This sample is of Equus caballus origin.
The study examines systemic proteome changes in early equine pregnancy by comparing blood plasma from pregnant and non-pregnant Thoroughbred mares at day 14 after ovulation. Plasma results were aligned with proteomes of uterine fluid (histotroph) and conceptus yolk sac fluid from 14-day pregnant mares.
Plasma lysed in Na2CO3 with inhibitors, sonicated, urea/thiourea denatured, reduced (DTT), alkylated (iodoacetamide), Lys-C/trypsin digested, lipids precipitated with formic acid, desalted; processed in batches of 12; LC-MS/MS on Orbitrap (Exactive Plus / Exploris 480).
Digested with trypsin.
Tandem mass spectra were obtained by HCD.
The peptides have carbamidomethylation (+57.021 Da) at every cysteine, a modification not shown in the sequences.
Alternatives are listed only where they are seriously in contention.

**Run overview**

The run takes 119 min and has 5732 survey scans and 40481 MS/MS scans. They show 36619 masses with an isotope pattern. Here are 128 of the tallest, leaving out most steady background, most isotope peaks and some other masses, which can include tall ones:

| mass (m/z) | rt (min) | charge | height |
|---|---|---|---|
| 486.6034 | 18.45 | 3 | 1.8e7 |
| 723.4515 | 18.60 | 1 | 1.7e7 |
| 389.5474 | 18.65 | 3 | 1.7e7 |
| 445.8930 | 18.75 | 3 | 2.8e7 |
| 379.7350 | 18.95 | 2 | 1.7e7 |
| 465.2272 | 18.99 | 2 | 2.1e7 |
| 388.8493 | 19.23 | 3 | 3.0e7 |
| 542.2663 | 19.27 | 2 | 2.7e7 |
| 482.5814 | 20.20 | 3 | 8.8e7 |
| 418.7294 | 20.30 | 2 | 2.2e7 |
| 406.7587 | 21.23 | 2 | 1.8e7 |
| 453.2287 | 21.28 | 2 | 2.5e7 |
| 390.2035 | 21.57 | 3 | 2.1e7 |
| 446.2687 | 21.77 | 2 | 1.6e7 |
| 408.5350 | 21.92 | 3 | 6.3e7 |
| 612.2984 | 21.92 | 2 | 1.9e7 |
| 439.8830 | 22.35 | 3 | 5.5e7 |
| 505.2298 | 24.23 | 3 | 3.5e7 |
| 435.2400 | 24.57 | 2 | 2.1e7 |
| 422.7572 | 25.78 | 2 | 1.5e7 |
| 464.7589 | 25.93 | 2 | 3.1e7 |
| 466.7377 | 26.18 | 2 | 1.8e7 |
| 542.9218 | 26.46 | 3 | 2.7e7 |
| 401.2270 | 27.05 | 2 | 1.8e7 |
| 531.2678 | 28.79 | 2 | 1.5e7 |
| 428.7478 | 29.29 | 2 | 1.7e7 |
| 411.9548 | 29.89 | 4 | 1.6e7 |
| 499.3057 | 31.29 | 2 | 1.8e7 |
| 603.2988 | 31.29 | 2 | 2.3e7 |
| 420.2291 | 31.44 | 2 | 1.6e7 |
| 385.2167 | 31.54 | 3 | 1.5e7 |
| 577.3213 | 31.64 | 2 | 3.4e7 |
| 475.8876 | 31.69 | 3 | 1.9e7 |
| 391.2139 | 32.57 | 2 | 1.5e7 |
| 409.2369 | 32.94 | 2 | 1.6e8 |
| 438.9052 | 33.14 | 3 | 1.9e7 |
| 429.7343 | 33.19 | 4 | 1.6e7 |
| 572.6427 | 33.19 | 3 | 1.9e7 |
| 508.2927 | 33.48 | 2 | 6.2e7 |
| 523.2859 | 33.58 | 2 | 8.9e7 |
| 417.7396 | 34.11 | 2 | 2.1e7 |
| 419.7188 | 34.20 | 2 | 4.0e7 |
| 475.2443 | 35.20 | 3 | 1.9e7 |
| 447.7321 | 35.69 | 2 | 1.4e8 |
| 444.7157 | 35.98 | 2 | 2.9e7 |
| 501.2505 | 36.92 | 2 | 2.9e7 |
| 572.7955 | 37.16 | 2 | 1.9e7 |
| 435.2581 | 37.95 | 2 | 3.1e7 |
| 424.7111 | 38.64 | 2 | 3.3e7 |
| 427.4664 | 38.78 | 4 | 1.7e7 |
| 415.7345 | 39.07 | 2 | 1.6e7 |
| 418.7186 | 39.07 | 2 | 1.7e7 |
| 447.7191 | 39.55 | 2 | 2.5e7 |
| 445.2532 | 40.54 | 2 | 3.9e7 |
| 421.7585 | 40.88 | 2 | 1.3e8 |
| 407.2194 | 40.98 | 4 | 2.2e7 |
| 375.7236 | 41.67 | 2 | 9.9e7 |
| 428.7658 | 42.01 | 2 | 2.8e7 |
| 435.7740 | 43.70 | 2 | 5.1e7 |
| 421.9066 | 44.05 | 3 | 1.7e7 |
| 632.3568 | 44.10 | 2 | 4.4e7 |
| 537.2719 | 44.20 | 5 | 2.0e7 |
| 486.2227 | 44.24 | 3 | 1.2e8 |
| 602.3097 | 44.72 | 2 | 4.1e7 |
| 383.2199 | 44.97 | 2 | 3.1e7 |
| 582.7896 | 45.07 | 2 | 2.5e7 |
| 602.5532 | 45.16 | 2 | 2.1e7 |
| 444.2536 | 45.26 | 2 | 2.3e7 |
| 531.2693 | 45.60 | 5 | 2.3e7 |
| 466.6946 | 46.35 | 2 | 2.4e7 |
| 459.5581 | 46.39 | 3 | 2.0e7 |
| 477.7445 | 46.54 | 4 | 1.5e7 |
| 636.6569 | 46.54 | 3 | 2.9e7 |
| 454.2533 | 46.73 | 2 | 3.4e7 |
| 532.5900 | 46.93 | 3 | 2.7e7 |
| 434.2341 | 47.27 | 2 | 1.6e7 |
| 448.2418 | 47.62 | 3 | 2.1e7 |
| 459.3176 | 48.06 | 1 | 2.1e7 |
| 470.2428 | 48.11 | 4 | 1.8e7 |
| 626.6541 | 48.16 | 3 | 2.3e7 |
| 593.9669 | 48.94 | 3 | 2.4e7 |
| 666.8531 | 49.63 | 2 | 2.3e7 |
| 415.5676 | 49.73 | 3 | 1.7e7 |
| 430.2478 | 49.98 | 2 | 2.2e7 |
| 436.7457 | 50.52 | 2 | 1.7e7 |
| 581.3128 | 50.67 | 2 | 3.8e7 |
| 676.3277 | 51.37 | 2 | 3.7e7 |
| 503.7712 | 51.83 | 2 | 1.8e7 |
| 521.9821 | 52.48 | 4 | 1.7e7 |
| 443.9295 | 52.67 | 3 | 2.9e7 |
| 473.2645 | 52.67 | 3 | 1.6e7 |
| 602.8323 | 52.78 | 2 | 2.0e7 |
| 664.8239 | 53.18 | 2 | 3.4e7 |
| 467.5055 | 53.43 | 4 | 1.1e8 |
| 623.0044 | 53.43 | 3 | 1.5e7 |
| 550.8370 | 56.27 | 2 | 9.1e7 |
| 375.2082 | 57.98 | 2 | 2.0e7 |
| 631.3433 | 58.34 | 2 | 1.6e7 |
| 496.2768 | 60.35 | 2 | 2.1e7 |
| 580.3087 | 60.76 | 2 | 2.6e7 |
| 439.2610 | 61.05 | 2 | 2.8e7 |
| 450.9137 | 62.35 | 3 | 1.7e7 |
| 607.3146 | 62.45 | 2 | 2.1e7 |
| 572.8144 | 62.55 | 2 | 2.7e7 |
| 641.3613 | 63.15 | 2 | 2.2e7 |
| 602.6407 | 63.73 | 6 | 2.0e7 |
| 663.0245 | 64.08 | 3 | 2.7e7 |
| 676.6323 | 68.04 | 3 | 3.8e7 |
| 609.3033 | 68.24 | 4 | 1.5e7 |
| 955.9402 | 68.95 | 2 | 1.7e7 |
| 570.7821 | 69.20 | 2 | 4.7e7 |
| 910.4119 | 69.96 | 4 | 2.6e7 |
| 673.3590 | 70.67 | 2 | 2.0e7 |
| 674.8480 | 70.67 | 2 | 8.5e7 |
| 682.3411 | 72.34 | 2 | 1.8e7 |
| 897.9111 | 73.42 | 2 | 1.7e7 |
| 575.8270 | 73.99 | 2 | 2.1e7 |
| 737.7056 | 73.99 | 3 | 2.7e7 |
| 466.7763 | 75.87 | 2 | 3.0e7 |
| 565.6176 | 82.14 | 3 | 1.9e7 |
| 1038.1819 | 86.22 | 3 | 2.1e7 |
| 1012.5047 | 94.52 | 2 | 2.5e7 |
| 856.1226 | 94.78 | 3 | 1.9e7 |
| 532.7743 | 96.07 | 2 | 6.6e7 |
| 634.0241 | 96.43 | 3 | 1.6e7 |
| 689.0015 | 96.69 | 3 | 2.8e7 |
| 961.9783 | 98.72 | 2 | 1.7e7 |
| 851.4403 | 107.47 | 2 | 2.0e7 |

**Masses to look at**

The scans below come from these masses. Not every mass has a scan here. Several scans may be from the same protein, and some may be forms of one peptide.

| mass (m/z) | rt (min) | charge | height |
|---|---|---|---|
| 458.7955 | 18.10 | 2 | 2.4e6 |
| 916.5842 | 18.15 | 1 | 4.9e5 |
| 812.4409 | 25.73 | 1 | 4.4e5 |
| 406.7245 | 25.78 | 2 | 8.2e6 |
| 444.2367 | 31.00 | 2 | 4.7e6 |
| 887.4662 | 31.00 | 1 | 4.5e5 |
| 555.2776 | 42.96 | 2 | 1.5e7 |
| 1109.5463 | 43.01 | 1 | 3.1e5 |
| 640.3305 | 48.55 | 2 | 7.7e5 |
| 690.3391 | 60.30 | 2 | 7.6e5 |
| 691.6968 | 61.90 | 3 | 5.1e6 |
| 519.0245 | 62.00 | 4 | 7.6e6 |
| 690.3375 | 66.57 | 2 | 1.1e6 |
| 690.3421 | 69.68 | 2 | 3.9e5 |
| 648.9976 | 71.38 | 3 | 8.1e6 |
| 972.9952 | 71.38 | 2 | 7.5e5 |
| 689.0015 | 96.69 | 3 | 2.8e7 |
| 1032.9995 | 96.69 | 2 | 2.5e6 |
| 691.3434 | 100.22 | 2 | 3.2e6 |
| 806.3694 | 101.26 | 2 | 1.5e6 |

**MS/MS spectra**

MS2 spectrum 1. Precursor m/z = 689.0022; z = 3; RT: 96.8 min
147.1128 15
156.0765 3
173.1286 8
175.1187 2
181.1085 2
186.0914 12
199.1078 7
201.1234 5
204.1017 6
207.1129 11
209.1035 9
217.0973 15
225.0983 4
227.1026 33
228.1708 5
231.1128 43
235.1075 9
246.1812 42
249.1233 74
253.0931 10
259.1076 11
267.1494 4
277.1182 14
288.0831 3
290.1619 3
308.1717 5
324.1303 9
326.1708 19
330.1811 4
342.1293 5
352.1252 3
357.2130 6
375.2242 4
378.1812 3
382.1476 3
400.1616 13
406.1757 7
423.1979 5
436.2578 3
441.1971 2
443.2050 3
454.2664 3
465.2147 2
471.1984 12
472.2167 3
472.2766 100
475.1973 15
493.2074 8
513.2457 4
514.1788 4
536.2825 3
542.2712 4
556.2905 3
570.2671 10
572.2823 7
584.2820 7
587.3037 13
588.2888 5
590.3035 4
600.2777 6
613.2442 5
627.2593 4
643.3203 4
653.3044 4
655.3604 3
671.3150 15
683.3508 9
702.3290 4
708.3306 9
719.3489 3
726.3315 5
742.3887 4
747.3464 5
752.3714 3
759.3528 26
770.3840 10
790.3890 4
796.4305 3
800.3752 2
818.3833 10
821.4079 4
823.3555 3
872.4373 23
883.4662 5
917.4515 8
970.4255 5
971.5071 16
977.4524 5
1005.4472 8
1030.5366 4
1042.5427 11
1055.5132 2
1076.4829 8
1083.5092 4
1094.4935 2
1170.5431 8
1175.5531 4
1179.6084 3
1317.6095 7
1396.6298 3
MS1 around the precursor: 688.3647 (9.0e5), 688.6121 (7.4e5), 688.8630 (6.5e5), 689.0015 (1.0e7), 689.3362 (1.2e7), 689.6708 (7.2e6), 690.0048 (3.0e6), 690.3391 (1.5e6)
Peptide: EFFSLFDHAVLGDDPEVK, 0.99
Marked peaks:
147.1128	y1
173.1286	int SL-CO
181.1085	int HA-CO
199.1078	int PE-CO
201.1234	int SL
207.1129	int FS-CO
209.1035	int HA
217.0973	int FS-H2O
225.0983	int DH-CO
227.1026	int PE
228.1708	y2-H2O
235.1075	int FS
246.1812	y2
249.1233	a2
253.0931	int DH
259.1076	b2-H2O
277.1182	b2
288.0831	int GDD
308.1717	int HAV
324.1303	int DHA
326.1708	int PEV
342.1293	int DPE
357.2130	y3-H2O
375.2242	y3
400.1616	int FDH
406.1757	b3-H2O
423.1979	int DHAV
441.1971	int DPEV
454.2664	y4-H2O
471.1984	int FDHA
472.2766	y4
493.2074	b4-H2O
513.2457	int LFDH
587.3037	y5
590.3035	y11++
702.3290	y6
759.3528	y7
821.4079	y15++
872.4373	y8
971.5071	y9
1005.4472	b8-H2O
1042.5427	y10
1076.4829	b9-H2O
1094.4935	b9
1175.5531	b10-H2O
1179.6084	y11

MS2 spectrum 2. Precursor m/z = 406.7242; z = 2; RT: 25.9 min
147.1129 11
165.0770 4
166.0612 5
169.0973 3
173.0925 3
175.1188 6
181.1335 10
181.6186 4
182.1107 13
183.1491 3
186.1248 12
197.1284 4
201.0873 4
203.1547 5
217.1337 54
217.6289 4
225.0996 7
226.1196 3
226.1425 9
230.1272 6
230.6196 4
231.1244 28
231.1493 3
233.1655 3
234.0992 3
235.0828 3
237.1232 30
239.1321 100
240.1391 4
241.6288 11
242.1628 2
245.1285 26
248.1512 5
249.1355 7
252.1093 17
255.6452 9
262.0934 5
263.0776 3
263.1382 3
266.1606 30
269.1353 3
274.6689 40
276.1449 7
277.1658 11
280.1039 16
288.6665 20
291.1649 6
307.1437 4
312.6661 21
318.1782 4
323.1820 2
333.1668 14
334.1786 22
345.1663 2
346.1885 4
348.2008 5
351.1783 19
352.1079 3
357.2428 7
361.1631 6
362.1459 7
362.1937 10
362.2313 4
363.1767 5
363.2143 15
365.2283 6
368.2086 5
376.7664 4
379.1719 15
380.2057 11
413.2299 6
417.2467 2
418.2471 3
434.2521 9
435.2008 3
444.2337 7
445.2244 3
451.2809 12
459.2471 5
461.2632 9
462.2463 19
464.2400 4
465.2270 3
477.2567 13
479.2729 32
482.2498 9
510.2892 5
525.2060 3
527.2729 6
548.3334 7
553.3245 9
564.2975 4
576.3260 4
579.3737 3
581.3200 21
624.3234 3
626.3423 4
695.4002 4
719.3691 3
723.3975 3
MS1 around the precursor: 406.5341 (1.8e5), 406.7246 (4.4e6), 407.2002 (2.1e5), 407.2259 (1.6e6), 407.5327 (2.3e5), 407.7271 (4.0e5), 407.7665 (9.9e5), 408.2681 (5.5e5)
Peptide: KHNVPFA, 0.85
Marked peaks:
237.1232	y2
240.1391	b4++
248.1512	b2-H2O
249.1355	b2-NH3
266.1606	b2
288.6665	b5++
334.1786	y3
351.1783	int HNV
362.1937	b6++
363.1767	b3-NH3
380.2057	b3
451.2809	a4
461.2632	b4-H2O
462.2463	b4-NH3
479.2729	b4
548.3334	a5
576.3260	b5
695.4002	a6
723.3975	b6

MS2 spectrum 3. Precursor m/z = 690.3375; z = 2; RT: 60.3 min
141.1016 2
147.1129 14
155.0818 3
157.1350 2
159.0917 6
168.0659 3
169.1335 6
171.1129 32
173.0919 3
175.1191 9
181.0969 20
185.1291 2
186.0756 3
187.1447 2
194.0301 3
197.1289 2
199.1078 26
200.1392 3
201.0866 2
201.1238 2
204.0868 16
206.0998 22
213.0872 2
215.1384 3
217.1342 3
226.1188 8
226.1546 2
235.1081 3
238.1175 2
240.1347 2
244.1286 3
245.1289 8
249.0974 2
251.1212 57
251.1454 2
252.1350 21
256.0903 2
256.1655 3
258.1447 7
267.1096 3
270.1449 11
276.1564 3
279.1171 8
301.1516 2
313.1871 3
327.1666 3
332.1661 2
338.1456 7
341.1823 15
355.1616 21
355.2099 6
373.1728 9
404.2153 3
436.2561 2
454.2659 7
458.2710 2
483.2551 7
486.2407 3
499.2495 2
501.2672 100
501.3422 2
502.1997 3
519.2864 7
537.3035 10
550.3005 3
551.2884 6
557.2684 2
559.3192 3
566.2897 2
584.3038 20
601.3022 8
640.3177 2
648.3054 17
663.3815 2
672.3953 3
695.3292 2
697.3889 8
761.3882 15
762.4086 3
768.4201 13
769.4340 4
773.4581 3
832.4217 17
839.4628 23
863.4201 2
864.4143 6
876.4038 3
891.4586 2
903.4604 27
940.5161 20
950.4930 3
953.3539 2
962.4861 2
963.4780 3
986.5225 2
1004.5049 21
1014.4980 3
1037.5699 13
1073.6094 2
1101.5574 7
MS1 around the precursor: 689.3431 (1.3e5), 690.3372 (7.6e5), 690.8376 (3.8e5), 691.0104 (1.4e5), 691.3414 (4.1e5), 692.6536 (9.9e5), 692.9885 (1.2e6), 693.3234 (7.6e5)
Peptide: MFPTAALM(+15.99)PGAEK, 0.99
Marked peaks:
147.1129	y1
226.1188	int PGA
244.1286	int TAA
251.1212	a2
252.1350	int PTA-H2O
256.1655	int AAL
258.1447	y2-H2O
270.1449	int PTA
276.1564	y2
279.1171	b2
332.1661	int ALM(+15.99)
341.1823	int PTAA
355.1616	int PGAE
404.2153	y4
454.2659	int PTAAL
483.2551	y5-H2O
501.2672	y5
519.2864	y11-CH4SO++
551.2884	y11++
584.3038	y6-CH4SO
601.3022	int PTAALM(+15.99)
648.3054	y6
697.3889	y7-CH4SO
761.3882	y7
832.4217	y8
839.4628	y9-CH4SO
903.4604	y9
940.5161	y10-CH4SO
1004.5049	y10
1037.5699	y11-CH4SO
1101.5574	y11

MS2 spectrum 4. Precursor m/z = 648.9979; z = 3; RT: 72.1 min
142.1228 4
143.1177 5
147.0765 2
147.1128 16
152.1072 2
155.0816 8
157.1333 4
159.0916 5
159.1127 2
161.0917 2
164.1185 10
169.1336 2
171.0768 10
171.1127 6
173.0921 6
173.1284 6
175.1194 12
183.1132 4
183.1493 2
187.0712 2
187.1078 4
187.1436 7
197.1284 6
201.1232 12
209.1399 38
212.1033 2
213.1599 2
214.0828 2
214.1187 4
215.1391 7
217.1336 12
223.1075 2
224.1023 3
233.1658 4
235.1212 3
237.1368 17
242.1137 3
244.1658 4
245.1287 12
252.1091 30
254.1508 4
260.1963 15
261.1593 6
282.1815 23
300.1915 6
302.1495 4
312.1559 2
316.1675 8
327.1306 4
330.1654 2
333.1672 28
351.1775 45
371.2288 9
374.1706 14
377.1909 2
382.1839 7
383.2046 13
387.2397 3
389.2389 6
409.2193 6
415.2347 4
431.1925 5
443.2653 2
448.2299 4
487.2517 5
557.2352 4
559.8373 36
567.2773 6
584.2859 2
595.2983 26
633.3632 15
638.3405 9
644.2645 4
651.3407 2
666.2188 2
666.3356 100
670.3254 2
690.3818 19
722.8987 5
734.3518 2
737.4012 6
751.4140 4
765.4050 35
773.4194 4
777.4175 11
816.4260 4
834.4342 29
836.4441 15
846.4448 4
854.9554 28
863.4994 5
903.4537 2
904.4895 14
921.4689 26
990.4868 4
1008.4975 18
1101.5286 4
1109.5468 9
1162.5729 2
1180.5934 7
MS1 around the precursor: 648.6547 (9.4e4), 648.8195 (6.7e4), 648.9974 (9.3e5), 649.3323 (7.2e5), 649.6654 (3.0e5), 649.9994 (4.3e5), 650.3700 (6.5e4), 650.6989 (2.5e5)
Peptide: HNVPFAVATSSGSGPFELK, 0.99
Marked peaks:
143.1177	int AV-CO
147.1128	y1
155.0816	int GP
169.1336	int VP-CO
171.1127	int AV
173.0921	int AT
197.1284	int VP
214.1187	int NV
217.1336	int PF-CO
224.1023	int SGP-H2O
242.1137	int SGP
245.1287	int PF
252.1091	b2
260.1963	y2
302.1495	int GPF
316.1675	int PFA
333.1672	b3-H2O
351.1775	b3
371.2288	y3-H2O
374.1706	int PFE
383.2046	b7++
389.2389	y3
415.2347	int VPFA
431.1925	int GPFE
448.2299	b4
487.2517	int PFEL
595.2983	b5
633.3632	y5
638.3405	a6
666.3356	b6
690.3818	y6
765.4050	b7
777.4175	y7
816.4260	y8-H2O
834.4342	y8
836.4441	b8
903.4537	y9-H2O
921.4689	y9
990.4868	y10-H2O
1008.4975	y10
1109.5468	y11
1162.5729	y12-H2O
1180.5934	y12

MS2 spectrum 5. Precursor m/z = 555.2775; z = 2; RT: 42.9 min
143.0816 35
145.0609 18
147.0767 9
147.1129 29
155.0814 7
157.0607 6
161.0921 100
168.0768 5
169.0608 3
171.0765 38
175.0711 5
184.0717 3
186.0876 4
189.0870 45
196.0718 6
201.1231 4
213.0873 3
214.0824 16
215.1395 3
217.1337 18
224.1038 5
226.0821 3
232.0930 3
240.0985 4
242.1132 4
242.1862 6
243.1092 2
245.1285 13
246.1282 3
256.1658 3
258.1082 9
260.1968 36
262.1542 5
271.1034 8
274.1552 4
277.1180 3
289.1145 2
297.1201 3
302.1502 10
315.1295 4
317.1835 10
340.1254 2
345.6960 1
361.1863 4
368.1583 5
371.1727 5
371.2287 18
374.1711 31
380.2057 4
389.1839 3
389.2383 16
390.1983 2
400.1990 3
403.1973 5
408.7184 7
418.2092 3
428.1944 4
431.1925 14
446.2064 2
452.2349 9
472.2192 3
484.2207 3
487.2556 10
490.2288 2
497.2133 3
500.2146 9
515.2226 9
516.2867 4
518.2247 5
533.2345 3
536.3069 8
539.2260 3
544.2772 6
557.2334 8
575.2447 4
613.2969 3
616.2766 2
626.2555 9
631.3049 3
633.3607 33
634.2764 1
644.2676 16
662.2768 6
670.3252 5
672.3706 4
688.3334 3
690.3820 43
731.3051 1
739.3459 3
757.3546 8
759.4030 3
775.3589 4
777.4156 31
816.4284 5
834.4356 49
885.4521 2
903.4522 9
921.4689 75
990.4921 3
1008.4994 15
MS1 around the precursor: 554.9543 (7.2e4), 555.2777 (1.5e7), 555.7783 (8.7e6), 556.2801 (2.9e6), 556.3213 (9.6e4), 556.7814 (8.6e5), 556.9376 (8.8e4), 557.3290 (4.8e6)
Relative to scan 4, this peptide measures about 835.43 Da lighter. Recurring here: scan 4's y2, y3, y5, y6, y7, y8, y9 and y10.
Peptide: TSSGSGPFELK, 0.99
Marked peaks:
145.0609	int SG
147.0767	int SS-CO
147.1129	y1
155.0814	int GP
157.0607	int SS-H2O
161.0921	a2
171.0765	b2-H2O
175.0711	int SS
189.0870	b2
214.0824	int SSG-H2O
217.1337	int PF-CO
224.1038	int SGP-H2O
232.0930	int SSG
242.1132	int SGP
242.1862	y2-H2O
245.1285	int PF
258.1082	b3-H2O
260.1968	y2
277.1180	int FE
289.1145	int SGSG
302.1502	int GPF
315.1295	b4-H2O
317.1835	y5++
345.6960	y6++
371.2287	y3-H2O
374.1711	int PFE
380.2057	y7-H2O++
389.1839	int SGPF
389.2383	y3
408.7184	y8-H2O++
431.1925	int GPFE
452.2349	y9-H2O++
487.2556	int PFEL
536.3069	y4
633.3607	y5
672.3706	y6-H2O
690.3820	y6
759.4030	y7-H2O
777.4156	y7
816.4284	y8-H2O
834.4356	y8
903.4522	y9-H2O
921.4689	y9
990.4921	y10-H2O
1008.4994	y10

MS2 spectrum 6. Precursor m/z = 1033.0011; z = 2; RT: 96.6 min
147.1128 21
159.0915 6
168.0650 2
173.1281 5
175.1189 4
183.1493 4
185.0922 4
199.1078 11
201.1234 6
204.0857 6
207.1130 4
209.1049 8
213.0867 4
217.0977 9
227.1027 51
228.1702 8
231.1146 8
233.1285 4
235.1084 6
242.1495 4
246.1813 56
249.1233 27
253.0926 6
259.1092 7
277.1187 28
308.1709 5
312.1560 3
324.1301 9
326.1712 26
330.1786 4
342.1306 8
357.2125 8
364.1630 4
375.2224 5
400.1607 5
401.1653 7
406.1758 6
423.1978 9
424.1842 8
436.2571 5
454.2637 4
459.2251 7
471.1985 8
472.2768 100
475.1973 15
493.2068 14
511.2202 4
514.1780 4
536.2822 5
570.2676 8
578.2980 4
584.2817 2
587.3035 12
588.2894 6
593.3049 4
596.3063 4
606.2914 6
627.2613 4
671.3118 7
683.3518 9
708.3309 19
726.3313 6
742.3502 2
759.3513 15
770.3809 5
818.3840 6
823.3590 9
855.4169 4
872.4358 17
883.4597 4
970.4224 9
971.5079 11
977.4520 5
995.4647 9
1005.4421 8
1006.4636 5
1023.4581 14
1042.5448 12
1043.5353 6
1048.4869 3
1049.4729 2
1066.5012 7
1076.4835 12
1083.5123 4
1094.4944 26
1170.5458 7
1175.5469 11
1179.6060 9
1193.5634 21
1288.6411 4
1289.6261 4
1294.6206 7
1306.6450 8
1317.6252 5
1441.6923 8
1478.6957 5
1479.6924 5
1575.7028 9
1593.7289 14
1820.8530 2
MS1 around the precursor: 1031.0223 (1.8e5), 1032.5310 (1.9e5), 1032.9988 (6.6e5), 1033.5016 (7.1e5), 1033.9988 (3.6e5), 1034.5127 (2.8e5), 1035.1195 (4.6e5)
The same neutral mass as scan 1, at another charge and at about the same time. The peaks in common include scan 1's y3, y4, y5, y7, y8, y9, y10 and y11.
Peptide: EFFSLFDHAVLGDDPEVK, 0.99
Marked peaks:
147.1128	y1
173.1281	int SL-CO
185.0922	int DP-CO
199.1078	int PE-CO
201.1234	int SL
207.1130	int FS-CO
209.1049	int HA
213.0867	int DP
217.0977	int FS-H2O
227.1027	int PE
228.1702	y2-H2O
235.1084	int FS
246.1813	y2
249.1233	a2
253.0926	int DH
259.1092	b2-H2O
277.1187	b2
308.1709	int HAV
324.1301	int DHA
326.1712	int PEV
342.1306	int DPE
357.2125	y3-H2O
375.2224	y3
400.1607	int FDH
401.1653	int LGDD
406.1758	b3-H2O
423.1978	int DHAV
424.1842	b3
454.2637	y4-H2O
471.1985	int FDHA
472.2768	y4
493.2068	b4-H2O
511.2202	b4
587.3035	y5
606.2914	b5-H2O
759.3513	y7
855.4169	y8-NH3
872.4358	y8
971.5079	y9
995.4647	a8
1005.4421	b8-H2O
1023.4581	b8
1042.5448	y10
1066.5012	a9
1076.4835	b9-H2O
1094.4944	b9
1175.5469	b10-H2O
1179.6060	y11
1193.5634	b10
1288.6411	b11-H2O
1294.6206	y12
1306.6450	b11
1441.6923	y13
1478.6957	b13
1479.6924	b13 iso1
1575.7028	b14-H2O
1593.7289	b14

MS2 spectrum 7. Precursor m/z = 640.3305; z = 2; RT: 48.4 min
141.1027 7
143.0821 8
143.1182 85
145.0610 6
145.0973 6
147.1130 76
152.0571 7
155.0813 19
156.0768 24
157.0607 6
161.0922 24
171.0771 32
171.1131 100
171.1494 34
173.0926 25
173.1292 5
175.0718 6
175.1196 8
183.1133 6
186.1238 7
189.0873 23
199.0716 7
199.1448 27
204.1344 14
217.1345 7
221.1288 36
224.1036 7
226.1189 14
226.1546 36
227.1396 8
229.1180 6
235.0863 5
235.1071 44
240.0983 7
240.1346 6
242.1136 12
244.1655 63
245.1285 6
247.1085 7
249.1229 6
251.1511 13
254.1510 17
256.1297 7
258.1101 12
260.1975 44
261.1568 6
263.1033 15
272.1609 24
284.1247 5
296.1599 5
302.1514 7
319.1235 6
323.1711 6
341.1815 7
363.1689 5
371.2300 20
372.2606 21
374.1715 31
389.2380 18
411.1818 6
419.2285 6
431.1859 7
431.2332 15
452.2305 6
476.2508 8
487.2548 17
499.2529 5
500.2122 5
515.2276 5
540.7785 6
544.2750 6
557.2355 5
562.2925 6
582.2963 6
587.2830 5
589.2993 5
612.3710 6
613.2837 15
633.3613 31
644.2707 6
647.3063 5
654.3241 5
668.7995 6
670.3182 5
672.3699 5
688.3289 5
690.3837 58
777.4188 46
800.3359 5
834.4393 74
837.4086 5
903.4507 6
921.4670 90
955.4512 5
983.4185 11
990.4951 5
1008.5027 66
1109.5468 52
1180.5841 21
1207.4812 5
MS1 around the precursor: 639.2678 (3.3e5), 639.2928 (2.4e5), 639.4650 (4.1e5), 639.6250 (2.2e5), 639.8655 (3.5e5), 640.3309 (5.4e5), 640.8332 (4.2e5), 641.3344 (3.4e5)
Relative to scan 5, the neutral mass is about 170.11 Da heavier. Recurring here: scan 5's y2, y3, y5, y6, y7, y8, y9 and y10.
Peptide: VATSSGSGPFELK, 0.99
Marked peaks:
143.1182	a2
145.0610	int SG
145.0973	int AT-CO
147.1130	y1
155.0813	int GP
157.0607	int SS-H2O
161.0922	int TS-CO
171.0771	int TS-H2O
171.1131	b2
173.0926	int AT
175.0718	int SS
189.0873	int TS
217.1345	int PF-CO
224.1036	int SGP-H2O
242.1136	int SGP
244.1655	a3
245.1285	int PF
254.1510	b3-H2O
260.1975	y2
272.1609	b3
302.1514	int GPF
319.1235	int SSGS
341.1815	b4-H2O
371.2300	y3-H2O
374.1715	int PFE
389.2380	y3
452.2305	y9-H2O++
487.2548	int PFEL
633.3613	y5
647.3063	b8
672.3699	y6-H2O
690.3837	y6
777.4188	y7
834.4393	y8
903.4507	y9-H2O
921.4670	y9
990.4951	y10-H2O
1008.5027	y10
1109.5468	y11
1180.5841	y12

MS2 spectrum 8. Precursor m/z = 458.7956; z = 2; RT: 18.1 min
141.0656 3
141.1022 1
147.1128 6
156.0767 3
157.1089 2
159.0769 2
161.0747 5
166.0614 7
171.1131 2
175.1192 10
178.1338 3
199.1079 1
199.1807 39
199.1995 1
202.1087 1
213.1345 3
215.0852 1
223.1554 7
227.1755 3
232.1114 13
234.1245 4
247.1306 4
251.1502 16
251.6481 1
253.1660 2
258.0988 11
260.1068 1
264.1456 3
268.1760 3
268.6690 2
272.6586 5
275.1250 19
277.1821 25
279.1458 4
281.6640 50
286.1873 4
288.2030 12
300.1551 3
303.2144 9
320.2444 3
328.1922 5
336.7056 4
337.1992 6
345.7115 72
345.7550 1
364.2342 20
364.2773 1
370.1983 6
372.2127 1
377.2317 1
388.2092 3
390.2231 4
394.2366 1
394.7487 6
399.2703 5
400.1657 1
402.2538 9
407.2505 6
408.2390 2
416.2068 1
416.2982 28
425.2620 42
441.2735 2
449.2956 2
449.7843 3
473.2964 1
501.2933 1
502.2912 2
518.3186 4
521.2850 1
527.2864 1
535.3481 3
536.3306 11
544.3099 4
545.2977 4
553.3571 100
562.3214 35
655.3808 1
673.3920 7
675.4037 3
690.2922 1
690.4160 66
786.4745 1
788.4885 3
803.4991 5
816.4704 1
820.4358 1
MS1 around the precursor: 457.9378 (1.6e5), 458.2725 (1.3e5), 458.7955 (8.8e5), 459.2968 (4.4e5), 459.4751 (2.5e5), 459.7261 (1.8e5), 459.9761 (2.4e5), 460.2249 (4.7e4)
Peptide: LIHHLRK, 0.99
Marked peaks:
147.1128	y1
199.1807	a2
227.1755	b2
247.1306	int HH-CO
251.1502	b4++
268.6690	y4-NH3++
275.1250	int HH
277.1821	y4++
286.1873	y2-NH3
303.2144	y2
337.1992	y5-NH3++
345.7115	y5++
364.2342	b3
377.2317	b6-NH3++
388.2092	int IHH
399.2703	y3-NH3
402.2538	y6++
407.2505	int HLR
416.2982	y3
473.2964	a4
501.2933	b4
535.3481	y4-H2O
536.3306	y4-NH3
544.3099	int HHLR
553.3571	y4
673.3920	y5-NH3
690.4160	y5
786.4745	y6-NH3
803.4991	y6

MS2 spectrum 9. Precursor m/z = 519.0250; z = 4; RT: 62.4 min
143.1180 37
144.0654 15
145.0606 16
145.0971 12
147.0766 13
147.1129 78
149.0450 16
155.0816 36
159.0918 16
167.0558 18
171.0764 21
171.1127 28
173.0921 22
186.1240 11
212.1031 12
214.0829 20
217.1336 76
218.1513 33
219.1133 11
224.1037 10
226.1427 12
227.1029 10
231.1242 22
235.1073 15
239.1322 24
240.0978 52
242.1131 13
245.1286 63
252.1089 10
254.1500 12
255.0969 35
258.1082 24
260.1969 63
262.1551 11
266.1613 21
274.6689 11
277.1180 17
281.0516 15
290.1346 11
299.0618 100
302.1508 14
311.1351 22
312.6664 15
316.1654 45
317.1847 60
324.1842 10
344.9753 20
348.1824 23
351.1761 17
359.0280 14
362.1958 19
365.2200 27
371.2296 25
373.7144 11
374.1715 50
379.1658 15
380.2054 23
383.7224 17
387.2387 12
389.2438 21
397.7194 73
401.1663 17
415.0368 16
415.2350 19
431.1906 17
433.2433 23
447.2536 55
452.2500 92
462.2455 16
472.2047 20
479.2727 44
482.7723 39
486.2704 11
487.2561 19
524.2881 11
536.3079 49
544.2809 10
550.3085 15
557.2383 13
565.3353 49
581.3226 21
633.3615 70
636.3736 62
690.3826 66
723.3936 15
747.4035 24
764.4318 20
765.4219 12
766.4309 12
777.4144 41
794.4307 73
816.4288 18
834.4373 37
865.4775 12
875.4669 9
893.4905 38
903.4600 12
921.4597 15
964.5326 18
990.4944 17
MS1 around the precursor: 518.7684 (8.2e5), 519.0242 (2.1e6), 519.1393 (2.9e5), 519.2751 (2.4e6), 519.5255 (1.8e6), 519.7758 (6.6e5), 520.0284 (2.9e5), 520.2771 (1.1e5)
Relative to scan 4, the neutral mass is about 128.10 Da heavier. Recurring here: that scan's y1, y2, y3, y5, y6, y7, y8 and y9. Shifted by that mass, divided by the ion's charge: scan 4's b2 to 380.2054 (b3 here), b3 to 479.2727 (b4 here), b5 to 723.3936 (b6 here), b6 to 794.4307 (b7 here), b7++ to 447.2536 (b8++ here).
Peptide: KHNVPFAVATSSGSGPFELK, 0.99
Marked peaks:
147.1129	y1
224.1037	int SGP-H2O
242.1131	int SGP
260.1969	y2
266.1613	b2
302.1508	int GPF
316.1654	int PFA
317.1847	y5++
351.1761	int HNV
371.2296	y3-H2O
374.1715	int PFE
380.2054	b3
389.2438	y3
397.7194	b7++
415.2350	int VPFA
431.1906	int GPFE
447.2536	b8++
462.2455	b4-NH3
479.2727	b4
482.7723	b9++
486.2704	int PFAVA
487.2561	int PFEL
524.2881	b10-H2O++
536.3079	y4
633.3615	y5
690.3826	y6
723.3936	b6
766.4309	a7
777.4144	y7
794.4307	b7
816.4288	y8-H2O
834.4373	y8
903.4600	y9-H2O
921.4597	y9
964.5326	b9
990.4944	y10-H2O

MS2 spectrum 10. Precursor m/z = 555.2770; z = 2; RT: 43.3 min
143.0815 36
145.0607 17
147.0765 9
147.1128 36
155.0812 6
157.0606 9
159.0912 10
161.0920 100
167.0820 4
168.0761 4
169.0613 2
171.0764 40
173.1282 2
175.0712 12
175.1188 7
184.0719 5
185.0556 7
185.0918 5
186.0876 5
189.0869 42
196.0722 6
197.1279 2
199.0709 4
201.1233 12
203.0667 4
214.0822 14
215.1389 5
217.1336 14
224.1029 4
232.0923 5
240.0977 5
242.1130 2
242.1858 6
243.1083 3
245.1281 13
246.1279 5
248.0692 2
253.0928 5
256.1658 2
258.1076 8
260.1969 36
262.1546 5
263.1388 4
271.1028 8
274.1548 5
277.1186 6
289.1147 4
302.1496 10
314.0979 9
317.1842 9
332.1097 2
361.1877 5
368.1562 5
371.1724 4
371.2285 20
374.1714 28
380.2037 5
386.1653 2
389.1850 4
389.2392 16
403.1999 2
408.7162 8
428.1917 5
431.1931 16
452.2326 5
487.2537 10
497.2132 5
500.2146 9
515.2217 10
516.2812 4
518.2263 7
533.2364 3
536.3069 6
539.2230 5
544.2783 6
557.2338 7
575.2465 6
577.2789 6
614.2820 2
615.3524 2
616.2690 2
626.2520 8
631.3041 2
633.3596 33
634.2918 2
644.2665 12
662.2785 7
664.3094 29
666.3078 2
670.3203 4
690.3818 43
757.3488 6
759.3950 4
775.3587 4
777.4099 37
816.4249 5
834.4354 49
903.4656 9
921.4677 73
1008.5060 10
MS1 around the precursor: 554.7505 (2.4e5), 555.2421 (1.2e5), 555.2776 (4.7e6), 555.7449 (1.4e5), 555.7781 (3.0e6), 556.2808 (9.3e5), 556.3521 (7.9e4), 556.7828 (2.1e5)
The same precursor as scan 5 and at about the same time. The peaks in common include that scan's y4, y5, y5++, y6, y7, y8, y9 and y10.
Peptide: TSSGSGPFELK, 0.99
Marked peaks:
145.0607	int SG
147.0765	int SS-CO
147.1128	y1
155.0812	int GP
157.0606	int SS-H2O
161.0920	a2
171.0764	b2-H2O
175.0712	int SS
189.0869	b2
214.0822	int SSG-H2O
217.1336	int PF-CO
224.1029	int SGP-H2O
232.0923	int SSG
242.1130	int SGP
242.1858	y2-H2O
245.1281	int PF
258.1076	b3-H2O
260.1969	y2
277.1186	int FE
289.1147	int SGSG
302.1496	int GPF
317.1842	y5++
371.2285	y3-H2O
374.1714	int PFE
380.2037	y7-H2O++
389.1850	int SGPF
389.2392	y3
408.7162	y8-H2O++
431.1931	int GPFE
452.2326	y9-H2O++
487.2537	int PFEL
536.3069	y4
615.3524	y5-H2O
633.3596	y5
690.3818	y6
777.4099	y7
816.4249	y8-H2O
834.4354	y8
921.4677	y9
1008.5060	y10

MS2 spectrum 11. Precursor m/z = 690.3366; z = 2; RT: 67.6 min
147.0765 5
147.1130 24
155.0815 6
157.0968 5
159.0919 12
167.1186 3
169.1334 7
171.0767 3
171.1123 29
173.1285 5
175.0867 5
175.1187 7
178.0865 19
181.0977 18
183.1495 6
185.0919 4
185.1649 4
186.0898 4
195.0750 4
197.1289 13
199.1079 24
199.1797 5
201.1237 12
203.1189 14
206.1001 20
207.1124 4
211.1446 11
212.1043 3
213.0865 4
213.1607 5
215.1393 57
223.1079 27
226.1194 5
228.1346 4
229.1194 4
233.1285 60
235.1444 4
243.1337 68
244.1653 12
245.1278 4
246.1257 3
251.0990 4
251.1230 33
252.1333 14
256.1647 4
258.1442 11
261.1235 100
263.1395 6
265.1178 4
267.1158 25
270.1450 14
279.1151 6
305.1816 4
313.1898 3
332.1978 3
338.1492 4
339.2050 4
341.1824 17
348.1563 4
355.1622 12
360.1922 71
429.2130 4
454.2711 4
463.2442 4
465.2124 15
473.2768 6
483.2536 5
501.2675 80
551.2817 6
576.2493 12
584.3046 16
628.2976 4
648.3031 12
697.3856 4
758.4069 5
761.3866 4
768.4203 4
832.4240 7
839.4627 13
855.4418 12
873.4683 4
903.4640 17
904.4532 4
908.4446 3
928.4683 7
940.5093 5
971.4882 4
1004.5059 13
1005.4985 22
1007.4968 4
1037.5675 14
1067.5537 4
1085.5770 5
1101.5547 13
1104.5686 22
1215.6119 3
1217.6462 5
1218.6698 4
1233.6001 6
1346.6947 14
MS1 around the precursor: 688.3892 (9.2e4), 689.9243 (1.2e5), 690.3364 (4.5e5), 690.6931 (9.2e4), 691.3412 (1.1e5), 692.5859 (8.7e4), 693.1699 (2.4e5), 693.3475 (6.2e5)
The same precursor as scan 3, but 7 min later. Recurring here: scan 3's y5, y6, y7, y8, y9, y10, y11 and y11++.
Peptide: MFPTAALM(+15.99)PGAEK, 0.99
Marked peaks:
147.1130	y1
251.1230	a2
258.1442	y2-H2O
279.1151	b2
483.2536	y5-H2O
501.2675	y5
551.2817	y11++
584.3046	y6-CH4SO
648.3031	y6
697.3856	y7-CH4SO
761.3866	y7
768.4203	y8-CH4SO
832.4240	y8
839.4627	y9-CH4SO
903.4640	y9
940.5093	y10-CH4SO
1004.5059	y10
1037.5675	y11-CH4SO
1101.5547	y11

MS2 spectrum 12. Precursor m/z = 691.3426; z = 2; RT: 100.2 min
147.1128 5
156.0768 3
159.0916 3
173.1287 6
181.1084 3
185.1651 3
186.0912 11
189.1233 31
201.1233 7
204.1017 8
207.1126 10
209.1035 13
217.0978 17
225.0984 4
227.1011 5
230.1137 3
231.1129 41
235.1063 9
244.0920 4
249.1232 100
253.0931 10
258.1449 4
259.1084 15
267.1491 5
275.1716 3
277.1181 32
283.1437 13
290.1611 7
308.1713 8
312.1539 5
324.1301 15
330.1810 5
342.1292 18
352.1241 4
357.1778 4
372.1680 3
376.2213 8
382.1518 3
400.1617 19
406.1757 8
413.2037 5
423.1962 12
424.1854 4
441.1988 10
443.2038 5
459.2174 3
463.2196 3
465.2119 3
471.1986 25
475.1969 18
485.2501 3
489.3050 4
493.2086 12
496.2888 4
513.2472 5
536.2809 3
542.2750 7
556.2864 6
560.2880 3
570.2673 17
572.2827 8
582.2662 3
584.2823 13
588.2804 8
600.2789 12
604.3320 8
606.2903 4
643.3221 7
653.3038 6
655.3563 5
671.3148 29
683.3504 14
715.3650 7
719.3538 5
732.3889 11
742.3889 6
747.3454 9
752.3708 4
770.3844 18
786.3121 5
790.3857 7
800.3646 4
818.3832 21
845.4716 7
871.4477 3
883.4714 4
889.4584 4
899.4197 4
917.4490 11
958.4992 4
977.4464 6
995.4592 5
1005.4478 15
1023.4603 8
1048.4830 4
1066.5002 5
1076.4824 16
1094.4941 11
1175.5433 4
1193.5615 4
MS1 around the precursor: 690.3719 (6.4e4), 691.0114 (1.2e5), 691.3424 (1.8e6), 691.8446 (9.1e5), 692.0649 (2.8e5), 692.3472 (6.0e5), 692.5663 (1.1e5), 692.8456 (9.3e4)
Compared with scan 1, the neutral mass is about 683.31 Da lighter. Shared peaks include that scan's b2 and b9. Shifted by that mass: that scan's y8 to 189.1233 (y2 here), y11 to 496.2888 (y5 here).
Peptide: EFFSLFDHAVLG, 0.99
Marked peaks:
189.1233	y2
249.1232	a2
259.1084	b2-H2O
277.1181	b2
308.1713	int HAV
324.1301	int DHA
400.1617	int FDH
406.1757	b3-H2O
423.1962	int DHAV
424.1854	b3
463.2196	int SLFD
471.1986	int FDHA
493.2086	b4-H2O
496.2888	y5
513.2472	int LFDH
588.2804	b10-H2O++
606.2903	b5-H2O
958.4992	y9
995.4592	a8
1005.4478	b8-H2O
1023.4603	b8
1066.5002	a9
1076.4824	b9-H2O
1094.4941	b9
1175.5433	b10-H2O
1193.5615	b10

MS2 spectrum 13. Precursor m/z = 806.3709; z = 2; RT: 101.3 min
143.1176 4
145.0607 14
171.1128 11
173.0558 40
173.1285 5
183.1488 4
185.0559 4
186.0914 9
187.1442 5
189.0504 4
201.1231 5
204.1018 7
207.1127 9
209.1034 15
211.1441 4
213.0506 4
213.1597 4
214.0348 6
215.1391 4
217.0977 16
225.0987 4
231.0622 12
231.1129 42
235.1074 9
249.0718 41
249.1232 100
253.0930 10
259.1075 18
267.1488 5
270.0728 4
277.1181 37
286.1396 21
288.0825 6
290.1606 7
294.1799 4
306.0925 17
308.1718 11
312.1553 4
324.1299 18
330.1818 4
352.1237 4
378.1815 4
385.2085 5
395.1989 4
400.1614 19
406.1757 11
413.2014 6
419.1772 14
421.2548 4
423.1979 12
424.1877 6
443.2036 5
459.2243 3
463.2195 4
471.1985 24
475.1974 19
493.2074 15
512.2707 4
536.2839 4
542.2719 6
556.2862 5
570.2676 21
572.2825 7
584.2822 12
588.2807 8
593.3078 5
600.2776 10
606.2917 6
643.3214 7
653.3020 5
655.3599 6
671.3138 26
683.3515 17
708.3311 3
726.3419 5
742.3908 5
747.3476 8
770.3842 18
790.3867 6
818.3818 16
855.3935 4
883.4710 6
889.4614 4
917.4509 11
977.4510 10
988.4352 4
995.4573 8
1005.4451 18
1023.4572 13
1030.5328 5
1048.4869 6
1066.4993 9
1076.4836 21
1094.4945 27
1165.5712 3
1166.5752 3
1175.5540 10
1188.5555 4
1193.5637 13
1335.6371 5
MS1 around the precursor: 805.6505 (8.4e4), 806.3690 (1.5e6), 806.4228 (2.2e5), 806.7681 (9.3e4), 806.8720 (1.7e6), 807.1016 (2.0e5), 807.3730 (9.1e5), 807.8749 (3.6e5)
Relative to scan 12, the neutral mass is about 230.06 Da heavier. The peaks in common include scan 12's b2, b3, b8, b9 and b10. Shifted by that mass: that scan's y2 to 419.1772 (y4 here), y5 to 726.3419 (y7 here), y9 to 1188.5555 (y11 here).
Peptide: EFFSLFDHAVLGDD, 0.99
Marked peaks:
231.0622	y2-H2O
249.0718	y2
249.1232	a2
259.1075	b2-H2O
277.1181	b2
286.1396	int LGD
288.0825	y3-H2O
306.0925	y3
308.1718	int HAV
324.1299	int DHA
385.2085	int VLGD
400.1614	int FDH
406.1757	b3-H2O
419.1772	y4
421.2548	int HAVL
423.1979	int DHAV
424.1877	b3
463.2195	int SLFD
471.1985	int FDHA
493.2074	b4-H2O
588.2807	b10-H2O++
606.2917	b5-H2O
708.3311	y7-H2O
726.3419	y7
988.4352	y9
995.4573	a8
1005.4451	b8-H2O
1023.4572	b8
1066.4993	a9
1076.4836	b9-H2O
1094.4945	b9
1165.5712	a10
1166.5752	a10 iso1
1175.5540	b10-H2O
1188.5555	y11
1193.5637	b10

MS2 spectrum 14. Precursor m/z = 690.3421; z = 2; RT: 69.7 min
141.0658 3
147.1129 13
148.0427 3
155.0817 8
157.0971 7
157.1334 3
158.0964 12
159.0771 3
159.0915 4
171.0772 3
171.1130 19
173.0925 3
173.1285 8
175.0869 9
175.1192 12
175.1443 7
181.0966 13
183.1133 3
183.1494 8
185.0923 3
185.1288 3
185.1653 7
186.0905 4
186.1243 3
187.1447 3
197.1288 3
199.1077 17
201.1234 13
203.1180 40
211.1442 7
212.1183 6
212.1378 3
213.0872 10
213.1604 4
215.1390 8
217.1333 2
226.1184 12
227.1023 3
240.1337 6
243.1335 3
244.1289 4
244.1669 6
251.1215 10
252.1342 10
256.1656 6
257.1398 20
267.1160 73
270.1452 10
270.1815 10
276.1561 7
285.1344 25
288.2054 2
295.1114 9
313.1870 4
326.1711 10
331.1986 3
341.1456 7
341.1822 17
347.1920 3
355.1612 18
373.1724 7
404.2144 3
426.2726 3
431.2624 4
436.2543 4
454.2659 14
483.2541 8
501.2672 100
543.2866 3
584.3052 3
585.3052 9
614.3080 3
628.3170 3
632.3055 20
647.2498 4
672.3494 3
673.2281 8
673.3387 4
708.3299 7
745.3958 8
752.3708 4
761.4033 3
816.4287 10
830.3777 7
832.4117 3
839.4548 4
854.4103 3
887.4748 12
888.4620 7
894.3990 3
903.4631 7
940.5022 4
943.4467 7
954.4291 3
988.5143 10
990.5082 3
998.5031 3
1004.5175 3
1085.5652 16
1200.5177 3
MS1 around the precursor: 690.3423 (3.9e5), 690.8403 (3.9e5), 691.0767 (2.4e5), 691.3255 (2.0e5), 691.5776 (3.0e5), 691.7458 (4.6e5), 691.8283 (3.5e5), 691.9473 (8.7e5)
Same precursor as scan 3, but 9 min later. A modification may sit on another residue here, which would move the fragments between the two sites. Shared peaks include scan 3's y1, y2, y4 and y5.
Peptide: M(+15.99)FPTAALMPGAEK, 0.90
Marked peaks:
147.1129	y1
226.1184	int PGA
244.1289	int TAA
252.1342	int PTA-H2O
256.1656	int AAL
267.1160	a2
270.1452	int PTA
276.1561	y2
295.1114	b2
341.1822	int PTAA
347.1920	y3
355.1612	int PGAE
404.2144	y4
454.2659	int PTAAL
483.2541	y5-H2O
501.2672	y5
543.2866	y11++
585.3052	int PTAALM
632.3055	y6
745.3958	y7
816.4287	y8
887.4748	y9
988.5143	y10
1085.5652	y11

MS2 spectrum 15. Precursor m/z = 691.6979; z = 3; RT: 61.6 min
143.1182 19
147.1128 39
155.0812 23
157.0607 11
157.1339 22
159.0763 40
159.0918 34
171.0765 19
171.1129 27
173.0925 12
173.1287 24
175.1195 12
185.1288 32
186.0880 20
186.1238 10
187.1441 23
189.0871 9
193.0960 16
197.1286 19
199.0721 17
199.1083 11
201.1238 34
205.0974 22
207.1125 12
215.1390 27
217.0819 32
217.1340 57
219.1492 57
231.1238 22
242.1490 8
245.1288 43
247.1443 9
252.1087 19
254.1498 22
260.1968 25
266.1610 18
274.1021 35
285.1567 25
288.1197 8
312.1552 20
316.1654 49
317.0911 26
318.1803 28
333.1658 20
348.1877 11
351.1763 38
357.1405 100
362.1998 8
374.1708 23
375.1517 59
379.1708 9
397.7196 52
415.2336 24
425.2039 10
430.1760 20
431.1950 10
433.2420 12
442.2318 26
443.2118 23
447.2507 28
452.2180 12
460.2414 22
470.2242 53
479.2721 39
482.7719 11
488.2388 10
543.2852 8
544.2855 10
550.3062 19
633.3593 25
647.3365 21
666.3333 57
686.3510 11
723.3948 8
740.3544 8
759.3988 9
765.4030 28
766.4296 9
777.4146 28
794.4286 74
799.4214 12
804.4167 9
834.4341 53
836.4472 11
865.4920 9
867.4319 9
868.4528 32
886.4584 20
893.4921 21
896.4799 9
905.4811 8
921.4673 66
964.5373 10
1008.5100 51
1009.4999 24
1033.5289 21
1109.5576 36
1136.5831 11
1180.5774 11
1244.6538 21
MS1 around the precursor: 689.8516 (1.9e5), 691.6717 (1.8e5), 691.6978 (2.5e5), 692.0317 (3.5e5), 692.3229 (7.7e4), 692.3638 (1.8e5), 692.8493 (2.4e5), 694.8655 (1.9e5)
Same neutral mass as scan 9, in a different charge state. The peaks in common include that scan's b9, b9++, y1, y2, y5, y7, y8 and y9.
Peptide: KHNVPFAVATSSGSGPFELK, 0.99
Marked peaks:
147.1128	y1
242.1490	int AVA
260.1968	y2
266.1610	b2
316.1654	int PFA
318.1803	int FAV
351.1763	int HNV
362.1998	b6++
374.1708	int PFE
397.7196	b7++
415.2336	int VPFA
431.1950	int GPFE
447.2507	b8++
479.2721	b4
482.7719	b9++
633.3593	y5
723.3948	b6
759.3988	y7-H2O
777.4146	y7
794.4286	b7
834.4341	y8
893.4921	b8
921.4673	y9
964.5373	b9
1008.5100	y10
1109.5576	y11
1180.5774	y12

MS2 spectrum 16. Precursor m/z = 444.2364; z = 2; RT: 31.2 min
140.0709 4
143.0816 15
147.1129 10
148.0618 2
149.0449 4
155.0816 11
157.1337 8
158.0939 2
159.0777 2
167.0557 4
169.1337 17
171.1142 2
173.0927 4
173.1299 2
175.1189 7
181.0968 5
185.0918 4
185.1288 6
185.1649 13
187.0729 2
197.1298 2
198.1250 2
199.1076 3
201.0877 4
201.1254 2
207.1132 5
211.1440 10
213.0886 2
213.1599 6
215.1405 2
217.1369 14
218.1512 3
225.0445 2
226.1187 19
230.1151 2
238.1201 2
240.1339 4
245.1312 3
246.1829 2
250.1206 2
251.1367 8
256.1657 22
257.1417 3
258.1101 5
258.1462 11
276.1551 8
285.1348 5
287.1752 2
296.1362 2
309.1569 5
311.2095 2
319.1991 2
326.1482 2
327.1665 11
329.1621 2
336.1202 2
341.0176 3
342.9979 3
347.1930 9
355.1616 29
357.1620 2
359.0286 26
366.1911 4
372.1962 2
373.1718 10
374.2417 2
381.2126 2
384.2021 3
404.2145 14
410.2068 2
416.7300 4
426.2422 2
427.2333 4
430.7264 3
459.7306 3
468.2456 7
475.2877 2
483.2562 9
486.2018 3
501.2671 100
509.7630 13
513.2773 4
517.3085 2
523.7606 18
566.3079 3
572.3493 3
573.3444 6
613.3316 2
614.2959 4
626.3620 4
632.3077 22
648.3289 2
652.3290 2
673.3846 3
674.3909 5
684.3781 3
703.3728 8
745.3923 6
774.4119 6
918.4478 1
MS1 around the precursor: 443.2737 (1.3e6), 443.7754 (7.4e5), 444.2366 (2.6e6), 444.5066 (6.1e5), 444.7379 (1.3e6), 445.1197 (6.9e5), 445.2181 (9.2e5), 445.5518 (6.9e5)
Compared with scan 3, this peptide measures about 492.20 Da lighter. Shared peaks include that scan's y1, y2, y4 and y5.
Peptide: AALMPGAEK, 0.99
Marked peaks:
143.0816	b2
147.1129	y1
226.1187	int PGA
251.1367	y5++
256.1657	b3
258.1101	int GAE
258.1462	y2-H2O
276.1551	y2
347.1930	y3
355.1616	int PGAE
357.1620	int MPGA
404.2145	y4
483.2562	y5-H2O
501.2671	y5
614.2959	y6-H2O
632.3077	y6
745.3923	y7

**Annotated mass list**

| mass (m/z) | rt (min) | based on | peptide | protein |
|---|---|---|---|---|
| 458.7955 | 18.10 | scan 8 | LIHHLRK | PUDP |
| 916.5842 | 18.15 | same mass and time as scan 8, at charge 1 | LIHHLRK | PUDP |
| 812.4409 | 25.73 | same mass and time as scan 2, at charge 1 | KHNVPFA | PUDP |
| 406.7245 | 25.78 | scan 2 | KHNVPFA | PUDP |
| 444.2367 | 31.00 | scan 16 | AALMPGAEK | PUDP |
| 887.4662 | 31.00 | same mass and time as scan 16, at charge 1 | AALMPGAEK | PUDP |
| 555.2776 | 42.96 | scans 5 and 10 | TSSGSGPFELK | PUDP |
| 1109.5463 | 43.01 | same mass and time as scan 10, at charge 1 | TSSGSGPFELK | PUDP |
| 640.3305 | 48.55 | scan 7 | VATSSGSGPFELK | PUDP |
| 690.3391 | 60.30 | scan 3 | MFPTAALM(+15.99)PGAEK | PUDP |
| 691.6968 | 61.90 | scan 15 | KHNVPFAVATSSGSGPFELK | PUDP |
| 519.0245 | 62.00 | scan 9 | KHNVPFAVATSSGSGPFELK | PUDP |
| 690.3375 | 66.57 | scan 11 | MFPTAALM(+15.99)PGAEK | PUDP |
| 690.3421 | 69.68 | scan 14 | M(+15.99)FPTAALMPGAEK | PUDP |
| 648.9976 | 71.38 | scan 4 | HNVPFAVATSSGSGPFELK | PUDP |
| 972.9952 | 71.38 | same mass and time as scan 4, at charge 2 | HNVPFAVATSSGSGPFELK | PUDP |
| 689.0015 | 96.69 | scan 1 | EFFSLFDHAVLGDDPEVK | PUDP |
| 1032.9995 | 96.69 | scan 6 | EFFSLFDHAVLGDDPEVK | PUDP |
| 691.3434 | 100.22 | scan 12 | EFFSLFDHAVLG | PUDP |
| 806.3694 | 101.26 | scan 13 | EFFSLFDHAVLGDD | PUDP |

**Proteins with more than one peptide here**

- Scans 1, 2, 3, 4, 5, 6, 7, 8, 9, 10, 11, 12, 13, 14, 15 and 16: 11 peptides of Pseudouridine 5'-phosphatase (PUDP, F6Q1R8). These scans cover residues 88-126 and 132-149 of its 239 residues.